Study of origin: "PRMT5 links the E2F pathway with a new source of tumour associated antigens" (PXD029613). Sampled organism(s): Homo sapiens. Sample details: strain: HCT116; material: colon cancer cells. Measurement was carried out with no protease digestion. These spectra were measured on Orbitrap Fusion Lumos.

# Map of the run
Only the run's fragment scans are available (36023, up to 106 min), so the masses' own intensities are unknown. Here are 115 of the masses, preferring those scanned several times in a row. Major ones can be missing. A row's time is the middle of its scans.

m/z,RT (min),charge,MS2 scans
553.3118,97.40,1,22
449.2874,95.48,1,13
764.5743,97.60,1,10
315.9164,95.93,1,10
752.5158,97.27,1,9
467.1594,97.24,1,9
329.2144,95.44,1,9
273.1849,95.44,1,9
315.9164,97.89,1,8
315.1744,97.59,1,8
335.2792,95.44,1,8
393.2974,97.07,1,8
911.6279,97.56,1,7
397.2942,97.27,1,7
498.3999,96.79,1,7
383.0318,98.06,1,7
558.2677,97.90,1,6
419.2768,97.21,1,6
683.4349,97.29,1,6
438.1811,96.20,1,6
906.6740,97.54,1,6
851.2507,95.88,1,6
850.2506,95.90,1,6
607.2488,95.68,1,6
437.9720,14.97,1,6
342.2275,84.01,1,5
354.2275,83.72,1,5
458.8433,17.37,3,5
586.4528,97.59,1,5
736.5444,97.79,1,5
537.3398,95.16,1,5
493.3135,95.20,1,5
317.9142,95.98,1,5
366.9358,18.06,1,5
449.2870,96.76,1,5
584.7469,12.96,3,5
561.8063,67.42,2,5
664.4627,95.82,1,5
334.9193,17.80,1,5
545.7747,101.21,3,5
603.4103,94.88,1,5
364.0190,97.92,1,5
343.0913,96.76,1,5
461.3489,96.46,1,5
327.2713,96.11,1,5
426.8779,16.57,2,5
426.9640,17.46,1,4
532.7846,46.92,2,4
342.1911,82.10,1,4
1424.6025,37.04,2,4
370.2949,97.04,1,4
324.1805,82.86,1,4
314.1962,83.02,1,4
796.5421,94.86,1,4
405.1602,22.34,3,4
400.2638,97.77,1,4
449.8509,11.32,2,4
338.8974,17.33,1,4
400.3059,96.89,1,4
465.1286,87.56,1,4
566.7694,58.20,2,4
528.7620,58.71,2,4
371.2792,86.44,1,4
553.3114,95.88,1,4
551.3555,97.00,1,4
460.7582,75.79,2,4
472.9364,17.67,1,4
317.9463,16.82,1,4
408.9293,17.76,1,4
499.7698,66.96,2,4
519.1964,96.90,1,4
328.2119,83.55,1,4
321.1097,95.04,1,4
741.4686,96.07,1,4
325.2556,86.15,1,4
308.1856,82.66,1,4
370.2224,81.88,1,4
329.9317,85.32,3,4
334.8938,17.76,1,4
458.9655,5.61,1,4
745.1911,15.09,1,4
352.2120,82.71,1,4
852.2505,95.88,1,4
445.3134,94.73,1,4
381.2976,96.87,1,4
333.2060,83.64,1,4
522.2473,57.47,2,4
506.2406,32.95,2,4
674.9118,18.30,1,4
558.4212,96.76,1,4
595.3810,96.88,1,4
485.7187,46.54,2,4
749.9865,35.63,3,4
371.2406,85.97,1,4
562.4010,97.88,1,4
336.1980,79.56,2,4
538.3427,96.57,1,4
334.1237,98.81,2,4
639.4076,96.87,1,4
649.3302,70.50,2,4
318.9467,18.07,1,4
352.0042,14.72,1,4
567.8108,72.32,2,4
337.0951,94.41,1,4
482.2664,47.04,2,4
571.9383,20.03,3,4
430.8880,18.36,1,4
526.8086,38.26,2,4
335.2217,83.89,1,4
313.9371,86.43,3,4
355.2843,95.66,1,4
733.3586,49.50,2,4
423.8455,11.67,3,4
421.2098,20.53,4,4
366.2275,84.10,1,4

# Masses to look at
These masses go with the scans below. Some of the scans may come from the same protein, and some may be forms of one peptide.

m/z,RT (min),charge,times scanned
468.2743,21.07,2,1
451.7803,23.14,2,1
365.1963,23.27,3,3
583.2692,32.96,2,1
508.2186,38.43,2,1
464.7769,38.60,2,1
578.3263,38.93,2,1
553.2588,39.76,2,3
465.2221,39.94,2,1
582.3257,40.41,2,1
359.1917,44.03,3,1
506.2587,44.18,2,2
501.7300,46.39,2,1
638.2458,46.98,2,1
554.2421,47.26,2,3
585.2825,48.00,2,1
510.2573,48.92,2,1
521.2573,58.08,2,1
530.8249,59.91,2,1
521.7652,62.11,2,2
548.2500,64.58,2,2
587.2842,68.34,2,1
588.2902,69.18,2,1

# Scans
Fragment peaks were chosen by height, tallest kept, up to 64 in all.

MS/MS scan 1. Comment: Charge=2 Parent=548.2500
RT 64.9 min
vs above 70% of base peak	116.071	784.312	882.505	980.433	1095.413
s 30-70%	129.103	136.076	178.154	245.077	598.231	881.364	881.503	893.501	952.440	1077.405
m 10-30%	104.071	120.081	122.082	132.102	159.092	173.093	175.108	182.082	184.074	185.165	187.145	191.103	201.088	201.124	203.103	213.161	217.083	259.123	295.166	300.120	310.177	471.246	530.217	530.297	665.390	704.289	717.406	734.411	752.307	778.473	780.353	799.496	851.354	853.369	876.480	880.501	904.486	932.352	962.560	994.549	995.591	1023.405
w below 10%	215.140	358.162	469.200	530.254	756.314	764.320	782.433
Matched peaks: 116.071 -> y1 | 215.140 -> y2 | 201.088 -> b2 | 598.231 -> b5 | 784.312 -> b6 | 881.364 -> b7 | 980.433 -> b8 | 173.093 -> a2 | 756.314 -> a6 | 853.369 -> a7 | 952.440 -> a8 | 159.092 -> imm. W
Peptide matches:
#1 AEEMHWPVP | 98%
Protein: SH3 domain-binding protein 2 (SH3BP2, P78314)

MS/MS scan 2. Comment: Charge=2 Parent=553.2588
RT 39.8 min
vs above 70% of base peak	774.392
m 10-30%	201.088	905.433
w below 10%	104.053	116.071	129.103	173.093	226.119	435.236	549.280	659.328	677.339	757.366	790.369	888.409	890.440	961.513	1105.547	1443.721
Matched peaks: 116.071 -> y1 | 435.236 -> y3 | 549.280 -> y4 | 677.339 -> y5 | 774.392 -> y6 | 905.433 -> y7 | 201.088 -> b2 | 757.366 -> y6-NH3 | 888.409 -> y7-NH3 | 173.093 -> a2 | 226.119 -> int PQ | 659.328 -> int PQNYR | 104.053 -> imm. M
Peptide matches:
#1 AEMPQNYRP | 99%
Protein: E3 ubiquitin/ISG15 ligase TRIM25 (TRIM25, Q14258)

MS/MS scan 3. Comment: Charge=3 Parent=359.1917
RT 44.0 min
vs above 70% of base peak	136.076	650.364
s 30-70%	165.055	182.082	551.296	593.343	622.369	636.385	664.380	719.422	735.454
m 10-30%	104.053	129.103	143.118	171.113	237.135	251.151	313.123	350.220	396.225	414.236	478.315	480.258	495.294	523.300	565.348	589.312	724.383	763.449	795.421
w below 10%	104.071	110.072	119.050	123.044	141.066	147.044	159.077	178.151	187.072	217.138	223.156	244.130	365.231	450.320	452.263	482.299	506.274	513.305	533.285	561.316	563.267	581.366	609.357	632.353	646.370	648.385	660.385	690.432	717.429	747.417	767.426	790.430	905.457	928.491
Matched peaks: 182.082 -> y1 | 313.123 -> y2 | 563.267 -> y4 | 790.430 -> y6 | 905.457 -> y7 | 171.113 -> b2 | 414.236 -> b4 | 513.305 -> b5 | 650.364 -> b6 | 763.449 -> b7 | 396.225 -> b4-H2O | 495.294 -> b5-H2O | 632.353 -> b6-H2O | 143.118 -> a2 | 622.369 -> a6 | 735.454 -> a7 | 350.220 -> int VHL | 365.231 -> int KVH | 478.315 -> int KVHL | 480.258 -> int DKVH | 104.053 -> imm. M | 110.072 -> imm. H | 136.076 -> imm. Y
Peptide matches:
#1 VADKVHLMY | 99%
Protein: E3 ubiquitin/ISG15 ligase TRIM25 (TRIM25, Q14258)

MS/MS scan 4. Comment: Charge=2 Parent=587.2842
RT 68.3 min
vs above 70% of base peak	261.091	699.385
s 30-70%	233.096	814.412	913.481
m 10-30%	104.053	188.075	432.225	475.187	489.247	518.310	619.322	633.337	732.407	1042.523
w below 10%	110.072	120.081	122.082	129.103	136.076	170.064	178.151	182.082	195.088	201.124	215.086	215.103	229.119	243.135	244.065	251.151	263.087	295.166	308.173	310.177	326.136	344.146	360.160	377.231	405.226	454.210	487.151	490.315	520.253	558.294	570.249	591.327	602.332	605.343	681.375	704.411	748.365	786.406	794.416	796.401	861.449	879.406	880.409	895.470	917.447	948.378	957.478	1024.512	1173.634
Matched peaks: 182.082 -> y1 | 295.166 -> y2 | 432.225 -> y3 | 489.247 -> y4 | 602.332 -> y5 | 699.385 -> y6 | 814.412 -> y7 | 913.481 -> y8 | 1042.523 -> y9 | 261.091 -> b2 | 360.160 -> b3 | 475.187 -> b4 | 879.406 -> b8 | 796.401 -> y7-H2O | 895.470 -> y8-H2O | 1024.512 -> y9-H2O | 233.096 -> a2 | 195.088 -> int GH | 201.124 -> int EV-CO | 215.103 -> int VD | 229.119 -> int EV | 251.151 -> int HL | 308.173 -> int IGH | 326.136 -> int EVD-H2O | 344.146 -> int EVD | 405.226 -> int PIGH | 518.310 -> int PIGHL | 104.053 -> imm. M | 110.072 -> imm. H | 136.076 -> imm. Y
Peptide matches:
#1 MEVDPIGHLY | 99%
Protein: Melanoma-associated antigen 3 (MAGEA3, P43357)

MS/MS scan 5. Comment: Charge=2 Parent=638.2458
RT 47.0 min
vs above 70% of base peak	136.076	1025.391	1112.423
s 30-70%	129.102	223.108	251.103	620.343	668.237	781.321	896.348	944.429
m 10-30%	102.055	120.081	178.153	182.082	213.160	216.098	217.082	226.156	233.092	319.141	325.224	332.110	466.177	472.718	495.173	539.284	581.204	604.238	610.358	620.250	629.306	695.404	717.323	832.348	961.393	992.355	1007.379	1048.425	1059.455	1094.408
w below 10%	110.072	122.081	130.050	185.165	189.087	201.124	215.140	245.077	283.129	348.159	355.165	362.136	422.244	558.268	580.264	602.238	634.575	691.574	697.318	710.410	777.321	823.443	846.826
Matched peaks: 182.082 -> y1 | 319.141 -> y2 | 466.177 -> y3 | 581.204 -> y4 | 668.237 -> y5 | 781.321 -> y6 | 896.348 -> y7 | 1025.391 -> y8 | 1112.423 -> y9 | 251.103 -> b2 | 495.173 -> b4 | 1094.408 -> b9 | 604.238 -> y5-CH4SO | 717.323 -> y6-CH4SO | 832.348 -> y7-CH4SO | 961.393 -> y8-CH4SO | 1007.379 -> y8-H2O | 1048.425 -> y9-CH4SO | 233.092 -> b2-H2O | 362.136 -> b3-H2O | 223.108 -> a2 | 189.087 -> int SE-CO | 201.124 -> int LS | 217.082 -> int SE | 245.077 -> int ED | 332.110 -> int SED | 102.055 -> imm. E | 110.072 -> imm. H | 136.076 -> imm. Y
Peptide matches:
#1 YSEDLSDM[Oxidation]HY | 99%
Protein: Intraflagellar transport protein 122 homolog (IFT122, Q9HBG6)

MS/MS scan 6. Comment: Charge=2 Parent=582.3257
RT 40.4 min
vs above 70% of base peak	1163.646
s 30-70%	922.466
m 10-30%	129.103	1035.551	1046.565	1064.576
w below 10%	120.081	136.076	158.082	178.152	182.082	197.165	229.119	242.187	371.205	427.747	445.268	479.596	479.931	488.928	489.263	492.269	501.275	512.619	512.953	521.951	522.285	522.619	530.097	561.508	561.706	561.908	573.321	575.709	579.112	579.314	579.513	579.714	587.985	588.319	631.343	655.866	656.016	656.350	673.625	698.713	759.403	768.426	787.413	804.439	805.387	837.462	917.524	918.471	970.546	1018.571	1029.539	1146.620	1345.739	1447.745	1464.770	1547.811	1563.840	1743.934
Matched peaks: 631.343 -> y5 | 759.403 -> y6 | 922.466 -> y7 | 1035.551 -> y8 | 242.187 -> b2 | 804.439 -> b6 | 917.524 -> b7 | 1046.565 -> b8 | 229.119 -> y2-H2O | 787.413 -> b6-NH3 | 1029.539 -> b8-NH3 | 1018.571 -> a8 | 573.321 -> precursor-H2O 2+ | 1163.646 -> precursor | 136.076 -> imm. Y
Peptide matches:
#1 KLYQRDLEV | 99%
Protein: RAD51-associated protein 1 (RAD51AP1, Q96B01)

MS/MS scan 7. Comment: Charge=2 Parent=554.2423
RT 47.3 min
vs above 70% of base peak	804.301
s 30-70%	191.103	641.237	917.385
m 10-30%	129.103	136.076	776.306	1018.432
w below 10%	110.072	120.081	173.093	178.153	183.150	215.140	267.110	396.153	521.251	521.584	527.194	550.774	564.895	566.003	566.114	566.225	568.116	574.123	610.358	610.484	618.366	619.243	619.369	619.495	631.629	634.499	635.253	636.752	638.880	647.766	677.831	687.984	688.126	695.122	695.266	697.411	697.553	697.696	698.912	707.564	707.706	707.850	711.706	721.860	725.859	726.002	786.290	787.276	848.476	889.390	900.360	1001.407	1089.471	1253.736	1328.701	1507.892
Matched peaks: 191.103 -> y2 | 267.110 -> b2 | 396.153 -> b3 | 527.194 -> b4 | 641.237 -> b5 | 804.301 -> b6 | 917.385 -> b7 | 1018.432 -> b8 | 173.093 -> y2-H2O | 786.290 -> b6-H2O | 787.276 -> b6-NH3 | 900.360 -> b7-NH3 | 1001.407 -> b8-NH3 | 776.306 -> a6 | 889.390 -> a7 | 215.140 -> int IT | 110.072 -> imm. H | 136.076 -> imm. Y
Peptide matches:
#1 HEEMNYITA | 99%
Protein: Protein farnesyltransferase/geranylgeranyltransferase type-1 subunit alpha (FNTA, P49354)

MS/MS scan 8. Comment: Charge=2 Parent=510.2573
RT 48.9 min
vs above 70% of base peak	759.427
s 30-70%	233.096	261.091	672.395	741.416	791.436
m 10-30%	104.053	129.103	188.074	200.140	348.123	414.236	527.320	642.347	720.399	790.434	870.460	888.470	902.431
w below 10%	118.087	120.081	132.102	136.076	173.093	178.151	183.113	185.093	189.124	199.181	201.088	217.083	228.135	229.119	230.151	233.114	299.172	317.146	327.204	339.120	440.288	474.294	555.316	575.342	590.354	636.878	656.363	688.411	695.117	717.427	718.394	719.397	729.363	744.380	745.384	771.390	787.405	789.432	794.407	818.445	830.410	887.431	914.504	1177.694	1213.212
Matched peaks: 118.087 -> y1 | 233.114 -> y2 | 474.294 -> y4 | 575.342 -> y5 | 672.395 -> y6 | 759.427 -> y7 | 888.470 -> y8 | 261.091 -> b2 | 348.123 -> b3 | 787.405 -> b7 | 902.431 -> b8 | 741.416 -> y7-H2O | 870.460 -> y8-H2O | 233.096 -> a2 | 185.093 -> int SP | 217.083 -> int ES | 229.119 -> int LD | 230.151 -> int TK | 327.204 -> int PTK | 414.236 -> int SPTK | 440.288 -> int PTKL | 555.316 -> int PTKLD | 104.053 -> imm. M
Peptide matches:
#1 MESPTKLDV | 99%
Protein: Microtubule-associated protein 4 (MAP4, P27816)

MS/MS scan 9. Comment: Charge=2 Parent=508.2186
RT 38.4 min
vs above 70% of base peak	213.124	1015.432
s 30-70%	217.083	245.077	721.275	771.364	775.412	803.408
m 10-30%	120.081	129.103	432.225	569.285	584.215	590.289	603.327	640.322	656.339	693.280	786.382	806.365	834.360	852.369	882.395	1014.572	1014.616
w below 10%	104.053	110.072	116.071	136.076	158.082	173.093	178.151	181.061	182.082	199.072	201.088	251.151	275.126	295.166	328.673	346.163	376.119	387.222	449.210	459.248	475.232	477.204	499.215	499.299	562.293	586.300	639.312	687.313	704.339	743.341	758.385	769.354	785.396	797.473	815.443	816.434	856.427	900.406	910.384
Matched peaks: 182.082 -> y1 | 295.166 -> y2 | 432.225 -> y3 | 569.285 -> y4 | 640.322 -> y5 | 771.364 -> y6 | 900.406 -> y7 | 245.077 -> b2 | 376.119 -> b3 | 584.215 -> b5 | 721.275 -> b6 | 834.360 -> b7 | 882.395 -> y7-H2O | 217.083 -> a2 | 693.280 -> a6 | 806.365 -> a7 | 499.215 -> precursor-H2O 2+ | 1015.432 -> precursor | 346.163 -> int AHH | 459.248 -> int AHHL | 477.204 -> int MAHH | 104.053 -> imm. M | 110.072 -> imm. H | 136.076 -> imm. Y
Peptide matches:
#1 DEMAHHLY | 99%
Protein: Engulfment and cell motility protein 3 (ELMO3, Q96BJ8)

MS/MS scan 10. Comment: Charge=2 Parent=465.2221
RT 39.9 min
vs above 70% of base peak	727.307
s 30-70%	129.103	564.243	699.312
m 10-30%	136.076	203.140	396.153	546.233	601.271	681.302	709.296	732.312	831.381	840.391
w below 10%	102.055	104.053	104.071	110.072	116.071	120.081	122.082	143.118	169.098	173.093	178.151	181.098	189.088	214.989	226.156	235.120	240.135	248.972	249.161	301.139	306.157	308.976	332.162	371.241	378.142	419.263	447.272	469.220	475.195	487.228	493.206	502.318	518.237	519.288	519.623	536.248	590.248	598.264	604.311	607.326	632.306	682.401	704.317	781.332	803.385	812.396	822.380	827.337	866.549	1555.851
Matched peaks: 203.140 -> y2 | 396.153 -> b3 | 493.206 -> b4 | 564.243 -> b5 | 727.307 -> b6 | 840.391 -> b7 | 378.142 -> b3-H2O | 475.195 -> b4-H2O | 546.233 -> b5-H2O | 709.296 -> b6-H2O | 822.380 -> b7-H2O | 102.055 -> a1 | 536.248 -> a5 | 699.312 -> a6 | 812.396 -> a7 | 169.098 -> int PA | 235.120 -> int HP | 306.157 -> int HPA | 332.162 -> int PAY | 469.220 -> int HPAY | 110.072 -> imm. H | 136.076 -> imm. Y
Peptide matches:
#1 EEHPAYLA | 99%
Protein: Dynamin-like GTPase OPA1, mitochondrial (OPA1, O60313)

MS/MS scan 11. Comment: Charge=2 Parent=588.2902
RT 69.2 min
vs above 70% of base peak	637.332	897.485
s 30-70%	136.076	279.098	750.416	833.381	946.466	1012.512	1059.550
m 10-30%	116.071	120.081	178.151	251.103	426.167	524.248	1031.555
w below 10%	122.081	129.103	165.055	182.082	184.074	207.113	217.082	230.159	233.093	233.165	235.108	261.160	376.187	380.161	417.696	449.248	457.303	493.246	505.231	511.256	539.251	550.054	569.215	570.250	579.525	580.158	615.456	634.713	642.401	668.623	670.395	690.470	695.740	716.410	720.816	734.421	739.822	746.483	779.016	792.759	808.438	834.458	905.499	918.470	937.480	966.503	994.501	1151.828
Matched peaks: 182.082 -> y1 | 524.248 -> y4 | 637.332 -> y5 | 750.416 -> y6 | 897.485 -> y7 | 449.248 -> y7 2+ | 1012.512 -> y8 | 279.098 -> b2 | 426.167 -> b3 | 539.251 -> b4 | 808.438 -> b6 | 937.480 -> b7 | 994.501 -> b8 | 251.103 -> a2 | 511.256 -> a4 | 966.503 -> a8 | 233.165 -> int FL-CO | 261.160 -> int FL | 376.187 -> int DFL | 120.081 -> imm. F | 136.076 -> imm. Y
Peptide matches:
#1 YDFLIREGY | 99%
Protein: Transcriptional adapter 2-alpha (TADA2A, O75478)

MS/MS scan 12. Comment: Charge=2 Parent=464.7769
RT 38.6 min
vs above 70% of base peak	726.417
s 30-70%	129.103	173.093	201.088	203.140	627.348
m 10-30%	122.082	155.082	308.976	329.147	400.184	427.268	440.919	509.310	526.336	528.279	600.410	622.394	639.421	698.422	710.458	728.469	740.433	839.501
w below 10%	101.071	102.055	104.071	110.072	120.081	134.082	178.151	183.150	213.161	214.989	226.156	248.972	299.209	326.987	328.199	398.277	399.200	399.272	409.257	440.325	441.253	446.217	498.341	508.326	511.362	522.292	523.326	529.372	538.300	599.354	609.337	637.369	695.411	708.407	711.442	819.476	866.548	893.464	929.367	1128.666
Matched peaks: 203.140 -> y2 | 529.372 -> y5 | 600.410 -> y6 | 728.469 -> y7 | 201.088 -> b2 | 329.147 -> b3 | 400.184 -> b4 | 528.279 -> b5 | 627.348 -> b6 | 726.417 -> b7 | 839.501 -> b8 | 711.442 -> y7-NH3 | 609.337 -> b6-H2O | 708.407 -> b7-H2O | 173.093 -> a2 | 599.354 -> a6 | 698.422 -> a7 | 213.161 -> int VL | 299.209 -> int AKV | 328.199 -> int QAK | 398.277 -> int AKVV | 427.268 -> int QAKV | 440.325 -> int KVVL | 101.071 -> imm. Q | 102.055 -> imm. E
Peptide matches:
#1 AEQAKVVLA | 99%
Protein: Protein C10 (C12orf57, Q99622)

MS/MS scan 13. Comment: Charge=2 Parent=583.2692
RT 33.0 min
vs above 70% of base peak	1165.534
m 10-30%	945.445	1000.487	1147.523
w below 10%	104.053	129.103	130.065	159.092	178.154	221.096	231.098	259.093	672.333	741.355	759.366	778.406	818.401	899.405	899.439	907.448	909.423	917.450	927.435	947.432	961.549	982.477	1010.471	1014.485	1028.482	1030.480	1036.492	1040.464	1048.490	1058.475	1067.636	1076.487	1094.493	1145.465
Matched peaks: 221.096 -> y2 | 778.406 -> y6 | 907.448 -> y7 | 1036.492 -> y8 | 259.093 -> b2 | 672.333 -> b5 | 759.366 -> b6 | 945.445 -> b7 | 1076.487 -> b8 | 741.355 -> b6-H2O | 927.435 -> b7-H2O | 1058.475 -> b8-H2O | 231.098 -> a2 | 917.450 -> a7 | 1048.490 -> a8 | 1165.534 -> precursor | 104.053 -> imm. M | 159.092 -> imm. W
Peptide matches:
#1 EEERKSWMA | 99%
Protein: SH3 domain-binding protein 2 (SH3BP2, P78314)

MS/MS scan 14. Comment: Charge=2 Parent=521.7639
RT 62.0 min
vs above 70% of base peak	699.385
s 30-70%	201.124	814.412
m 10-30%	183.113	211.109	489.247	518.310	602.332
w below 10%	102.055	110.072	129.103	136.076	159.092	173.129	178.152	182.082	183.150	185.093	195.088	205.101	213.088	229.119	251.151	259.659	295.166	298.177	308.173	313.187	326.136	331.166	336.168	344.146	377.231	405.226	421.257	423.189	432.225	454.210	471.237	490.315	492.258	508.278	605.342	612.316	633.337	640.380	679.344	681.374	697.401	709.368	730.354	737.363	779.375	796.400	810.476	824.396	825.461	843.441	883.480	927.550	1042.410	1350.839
Compared with scan 4, this peptide measures about 131.04 Da lighter. Shared peaks include that scan's y1, y2, y3, y4, y5, y6 and y7. Moved by the same mass: that scan's b3 to 229.119 (b2 here), b4 to 344.146 (b3 here).
Matched peaks: 182.082 -> y1 | 295.166 -> y2 | 432.225 -> y3 | 489.247 -> y4 | 602.332 -> y5 | 699.385 -> y6 | 814.412 -> y7 | 229.119 -> b2 | 344.146 -> b3 | 471.237 -> y4-H2O | 796.400 -> y7-H2O | 211.109 -> b2-H2O | 326.136 -> b3-H2O | 423.189 -> b4-H2O | 730.354 -> b7-H2O | 843.441 -> b8-H2O | 102.055 -> a1 | 201.124 -> a2 | 185.093 -> int DP-CO | 195.088 -> int GH | 213.088 -> int DP | 251.151 -> int HL | 308.173 -> int IGH | 405.226 -> int PIGH | 421.257 -> int IGHL | 518.310 -> int PIGHL | 110.072 -> imm. H | 136.076 -> imm. Y
Peptide matches:
#1 EVDPIGHLY | 99%
Protein: Melanoma-associated antigen 3 (MAGEA3, P43357)

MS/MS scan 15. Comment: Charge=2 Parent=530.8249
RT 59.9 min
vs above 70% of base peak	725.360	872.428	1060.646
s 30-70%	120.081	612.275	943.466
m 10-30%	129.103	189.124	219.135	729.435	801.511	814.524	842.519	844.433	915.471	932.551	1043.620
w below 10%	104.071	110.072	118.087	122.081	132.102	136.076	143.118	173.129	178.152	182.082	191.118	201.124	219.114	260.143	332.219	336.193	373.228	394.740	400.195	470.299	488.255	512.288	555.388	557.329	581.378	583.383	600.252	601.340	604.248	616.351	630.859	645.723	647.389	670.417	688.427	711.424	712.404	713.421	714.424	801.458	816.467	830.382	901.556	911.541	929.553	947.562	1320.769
Matched peaks: 132.102 -> y1 | 219.135 -> y2 | 332.219 -> y3 | 688.427 -> y6 | 801.511 -> y7 | 932.551 -> y8 | 260.143 -> b2 | 373.228 -> b3 | 488.255 -> b4 | 616.351 -> b5 | 729.435 -> b6 | 842.519 -> b7 | 929.553 -> b8 | 201.124 -> y2-H2O | 555.388 -> y5-H2O | 670.417 -> y6-H2O | 711.424 -> b6-H2O | 712.404 -> b6-NH3 | 911.541 -> b8-H2O | 814.524 -> a7 | 901.556 -> a8 | 1060.646 -> precursor | 470.299 -> int LDKI
Peptide matches:
#1 KMLDKIISI | 99%
Protein: Transmembrane protein 245 (TMEM245, Q9H330)

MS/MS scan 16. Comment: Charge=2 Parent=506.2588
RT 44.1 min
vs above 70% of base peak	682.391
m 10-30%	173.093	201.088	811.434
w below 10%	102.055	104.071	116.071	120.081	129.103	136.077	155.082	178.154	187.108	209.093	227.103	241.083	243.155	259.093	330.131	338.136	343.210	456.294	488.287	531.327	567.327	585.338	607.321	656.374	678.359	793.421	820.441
Matched peaks: 187.108 -> y2 | 585.338 -> y5 | 682.391 -> y6 | 811.434 -> y7 | 201.088 -> b2 | 330.131 -> b3 | 567.327 -> y5-H2O | 793.421 -> y7-H2O | 678.359 -> b6-H2O | 173.093 -> a2 | 209.093 -> int EP-H2O | 227.103 -> int EP | 241.083 -> int EE-H2O | 259.093 -> int EE | 102.055 -> imm. E
Peptide matches:
#1 AEEPRLEPA | 90%
Protein: Conserved oligomeric Golgi complex subunit 8 (COG8, Q96MW5)

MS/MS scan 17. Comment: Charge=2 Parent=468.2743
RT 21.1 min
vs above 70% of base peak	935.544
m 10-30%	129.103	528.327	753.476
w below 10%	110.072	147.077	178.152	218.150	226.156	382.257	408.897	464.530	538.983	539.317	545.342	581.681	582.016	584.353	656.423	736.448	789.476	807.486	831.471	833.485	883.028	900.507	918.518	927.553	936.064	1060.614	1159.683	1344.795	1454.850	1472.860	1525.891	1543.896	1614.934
Matched peaks: 147.077 -> y1 | 528.327 -> y4 | 656.423 -> y5 | 753.476 -> y6 | 789.476 -> b7 | 736.448 -> y6-NH3 | 807.486 -> y7-NH3 | 935.544 -> precursor | 382.257 -> int KPR
Peptide matches:
#1 [Gln->pyro-Glu]-QAPKPRKQ | 99%
Protein: Dermcidin (DCD, P81605), a common contaminant

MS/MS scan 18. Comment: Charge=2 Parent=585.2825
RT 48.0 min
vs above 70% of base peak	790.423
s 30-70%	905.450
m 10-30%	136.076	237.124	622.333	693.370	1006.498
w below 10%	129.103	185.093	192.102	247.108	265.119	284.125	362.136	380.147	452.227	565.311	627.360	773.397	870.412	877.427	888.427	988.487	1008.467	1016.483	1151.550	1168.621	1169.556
Matched peaks: 452.227 -> y3 | 565.311 -> y4 | 622.333 -> y5 | 693.370 -> y6 | 790.423 -> y7 | 905.450 -> y8 | 1006.498 -> y9 | 265.119 -> b2 | 380.147 -> b3 | 988.487 -> b9 | 773.397 -> y7-NH3 | 888.427 -> y8-NH3 | 247.108 -> b2-H2O | 362.136 -> b3-H2O | 237.124 -> a2 | 1169.556 -> precursor | 284.125 -> int DPA | 136.076 -> imm. Y
Peptide matches:
#1 YTDPAGLRNY | 99%
Protein: Sterol regulatory element-binding protein cleavage-activating protein (SCAP, Q12770)

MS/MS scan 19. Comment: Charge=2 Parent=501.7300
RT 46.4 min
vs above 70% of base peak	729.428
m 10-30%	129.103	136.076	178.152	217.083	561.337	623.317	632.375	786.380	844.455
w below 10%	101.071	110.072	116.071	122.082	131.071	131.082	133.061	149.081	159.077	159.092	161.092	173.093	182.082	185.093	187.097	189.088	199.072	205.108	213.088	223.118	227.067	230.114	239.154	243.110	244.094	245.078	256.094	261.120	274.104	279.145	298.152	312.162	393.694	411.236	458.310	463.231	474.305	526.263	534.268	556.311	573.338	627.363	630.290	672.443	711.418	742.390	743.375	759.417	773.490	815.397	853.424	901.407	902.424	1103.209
Matched peaks: 161.092 -> y2 | 298.152 -> y3 | 411.236 -> y4 | 526.263 -> y5 | 623.317 -> y6 | 312.162 -> y6 2+ | 786.380 -> y7 | 393.694 -> y7 2+ | 901.407 -> y8 | 217.083 -> b2 | 199.072 -> b2-H2O | 189.088 -> a2 | 463.231 -> int PDIH | 534.268 -> int PDIHA | 110.072 -> imm. H | 136.076 -> imm. Y
Peptide matches:
#1 TDYPDIHAA | 99%
Protein: Kinetochore-associated protein 1 (KNTC1, P50748)
Further peaks fit a co-eluting peptide: DEWKAIQN, 2+, precursor 502.25. Ions: 133.061 -> y1 | 245.078 -> b2 | 261.120 -> y2 | 573.338 -> y5 | 630.290 -> b5 | 743.375 -> b6 | 759.417 -> y6

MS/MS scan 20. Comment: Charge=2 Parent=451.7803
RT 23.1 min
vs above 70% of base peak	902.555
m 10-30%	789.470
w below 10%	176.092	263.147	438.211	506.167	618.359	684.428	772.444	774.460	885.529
Matched peaks: 618.359 -> y6 | 774.460 -> y7 | 684.428 -> b6 | 902.555 -> precursor
Peptide matches:
#1 KRGSVRSL | 90%
Protein: SRC kinase signaling inhibitor 1 (SRCIN1, Q9C0H9)

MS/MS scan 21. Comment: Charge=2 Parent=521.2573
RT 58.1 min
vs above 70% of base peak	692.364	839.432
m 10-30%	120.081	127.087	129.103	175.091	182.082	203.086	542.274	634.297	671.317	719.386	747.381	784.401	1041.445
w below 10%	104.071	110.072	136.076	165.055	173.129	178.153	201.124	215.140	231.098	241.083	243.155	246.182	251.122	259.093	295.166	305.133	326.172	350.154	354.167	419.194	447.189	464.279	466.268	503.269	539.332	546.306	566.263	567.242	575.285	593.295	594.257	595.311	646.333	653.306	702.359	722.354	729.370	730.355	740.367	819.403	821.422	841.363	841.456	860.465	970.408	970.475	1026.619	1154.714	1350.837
Matched peaks: 246.182 -> y2 | 466.268 -> y4 | 595.311 -> y5 | 692.364 -> y6 | 839.432 -> y7 | 970.475 -> y8 | 203.086 -> b2 | 350.154 -> b3 | 821.422 -> y7-H2O | 175.091 -> a2 | 447.189 -> int PEGY | 575.285 -> int PEGYK | 120.081 -> imm. F | 136.076 -> imm. Y
Peptide matches:
#1 AMFPEGYKV | 99%
Protein: Splicing factor 3B subunit 1 (SF3B1, O75533)

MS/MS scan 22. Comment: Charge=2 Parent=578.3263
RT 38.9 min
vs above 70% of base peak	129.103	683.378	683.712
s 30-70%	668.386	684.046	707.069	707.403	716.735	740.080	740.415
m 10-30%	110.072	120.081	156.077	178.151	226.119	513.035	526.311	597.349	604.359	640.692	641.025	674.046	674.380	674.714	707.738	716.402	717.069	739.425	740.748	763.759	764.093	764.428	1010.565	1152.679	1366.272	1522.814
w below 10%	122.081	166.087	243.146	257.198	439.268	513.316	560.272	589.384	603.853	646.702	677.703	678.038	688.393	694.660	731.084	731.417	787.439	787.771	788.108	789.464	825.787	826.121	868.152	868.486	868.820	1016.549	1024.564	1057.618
Matched peaks: no ion series assigned
Peptide matches: no reliable match

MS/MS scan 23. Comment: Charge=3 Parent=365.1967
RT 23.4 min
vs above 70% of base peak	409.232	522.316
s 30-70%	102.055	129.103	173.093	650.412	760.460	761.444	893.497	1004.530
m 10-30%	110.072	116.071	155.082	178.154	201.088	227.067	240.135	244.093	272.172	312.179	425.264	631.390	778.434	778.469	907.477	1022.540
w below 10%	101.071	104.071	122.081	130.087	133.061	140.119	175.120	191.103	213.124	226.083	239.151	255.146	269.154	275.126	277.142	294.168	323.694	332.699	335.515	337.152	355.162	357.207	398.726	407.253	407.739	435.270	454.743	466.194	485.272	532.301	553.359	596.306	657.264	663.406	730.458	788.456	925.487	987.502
Matched peaks: 116.071 -> y1 | 272.172 -> y2 | 409.232 -> y3 | 522.316 -> y4 | 650.412 -> y5 | 778.469 -> y6 | 893.497 -> y7 | 1022.540 -> y8 | 201.088 -> b2 | 255.146 -> y2-NH3 | 761.444 -> y6-NH3 | 1004.530 -> y8-H2O | 173.093 -> a2 | 244.093 -> int DQ | 294.168 -> int HR | 407.253 -> int IHR | 485.272 -> int DQKI | 101.071 -> imm. Q | 102.055 -> imm. E | 110.072 -> imm. H
Peptide matches:
#1 AEDQKIHRP | 99%
Protein: CUE domain-containing protein 2 (CUEDC2, Q9H467)

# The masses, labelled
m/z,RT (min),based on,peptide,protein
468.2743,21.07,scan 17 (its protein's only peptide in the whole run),[Gln->pyro-Glu]-QAPKPRKQ,"DCD, a contaminant (rests on one peptide)"
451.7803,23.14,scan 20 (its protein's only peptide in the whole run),KRGSVRSL,SRCIN1 (rests on one peptide)
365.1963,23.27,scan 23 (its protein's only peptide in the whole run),AEDQKIHRP,CUEDC2 (rests on one peptide)
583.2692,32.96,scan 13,EEERKSWMA,SH3BP2
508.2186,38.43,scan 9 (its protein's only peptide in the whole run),DEMAHHLY,ELMO3 (rests on one peptide)
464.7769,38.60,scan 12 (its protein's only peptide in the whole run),AEQAKVVLA,C12orf57 (rests on one peptide)
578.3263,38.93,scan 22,unknown,-
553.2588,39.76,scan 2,AEMPQNYRP,TRIM25
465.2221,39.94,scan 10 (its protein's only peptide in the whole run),EEHPAYLA,OPA1 (rests on one peptide)
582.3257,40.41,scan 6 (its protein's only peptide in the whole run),KLYQRDLEV,RAD51AP1 (rests on one peptide)
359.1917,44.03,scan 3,VADKVHLMY,TRIM25
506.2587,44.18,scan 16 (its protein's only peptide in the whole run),AEEPRLEPA,COG8 (rests on one peptide)
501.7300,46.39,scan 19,TDYPDIHAA,KNTC1
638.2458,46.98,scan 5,YSEDLSDM[Oxidation]HY,IFT122
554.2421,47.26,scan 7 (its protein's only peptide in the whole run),HEEMNYITA,FNTA (rests on one peptide)
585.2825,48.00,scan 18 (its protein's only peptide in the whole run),YTDPAGLRNY,SCAP (rests on one peptide)
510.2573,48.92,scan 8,MESPTKLDV,MAP4
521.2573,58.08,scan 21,AMFPEGYKV,SF3B1
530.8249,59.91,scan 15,KMLDKIISI,TMEM245
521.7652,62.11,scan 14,EVDPIGHLY,MAGEA3
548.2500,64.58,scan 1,AEEMHWPVP,SH3BP2
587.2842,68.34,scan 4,MEVDPIGHLY,MAGEA3
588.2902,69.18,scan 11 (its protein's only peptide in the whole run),YDFLIREGY,TADA2A (rests on one peptide)

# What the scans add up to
- Scans 1 and 13: 2 peptides of SH3 domain-binding protein 2 (SH3BP2, P78314). These scans cover residues 3-11 and 115-123 of its 561 residues.
- Scans 2 and 3: 2 peptides of E3 ubiquitin/ISG15 ligase TRIM25 (TRIM25, Q14258). These scans cover residues 482-490 and 593-601 of its 630 residues.
- Scans 4 and 14: 2 peptides of Melanoma-associated antigen 3 (MAGEA3, P43357). These scans cover residues 167-176 of its 314 residues.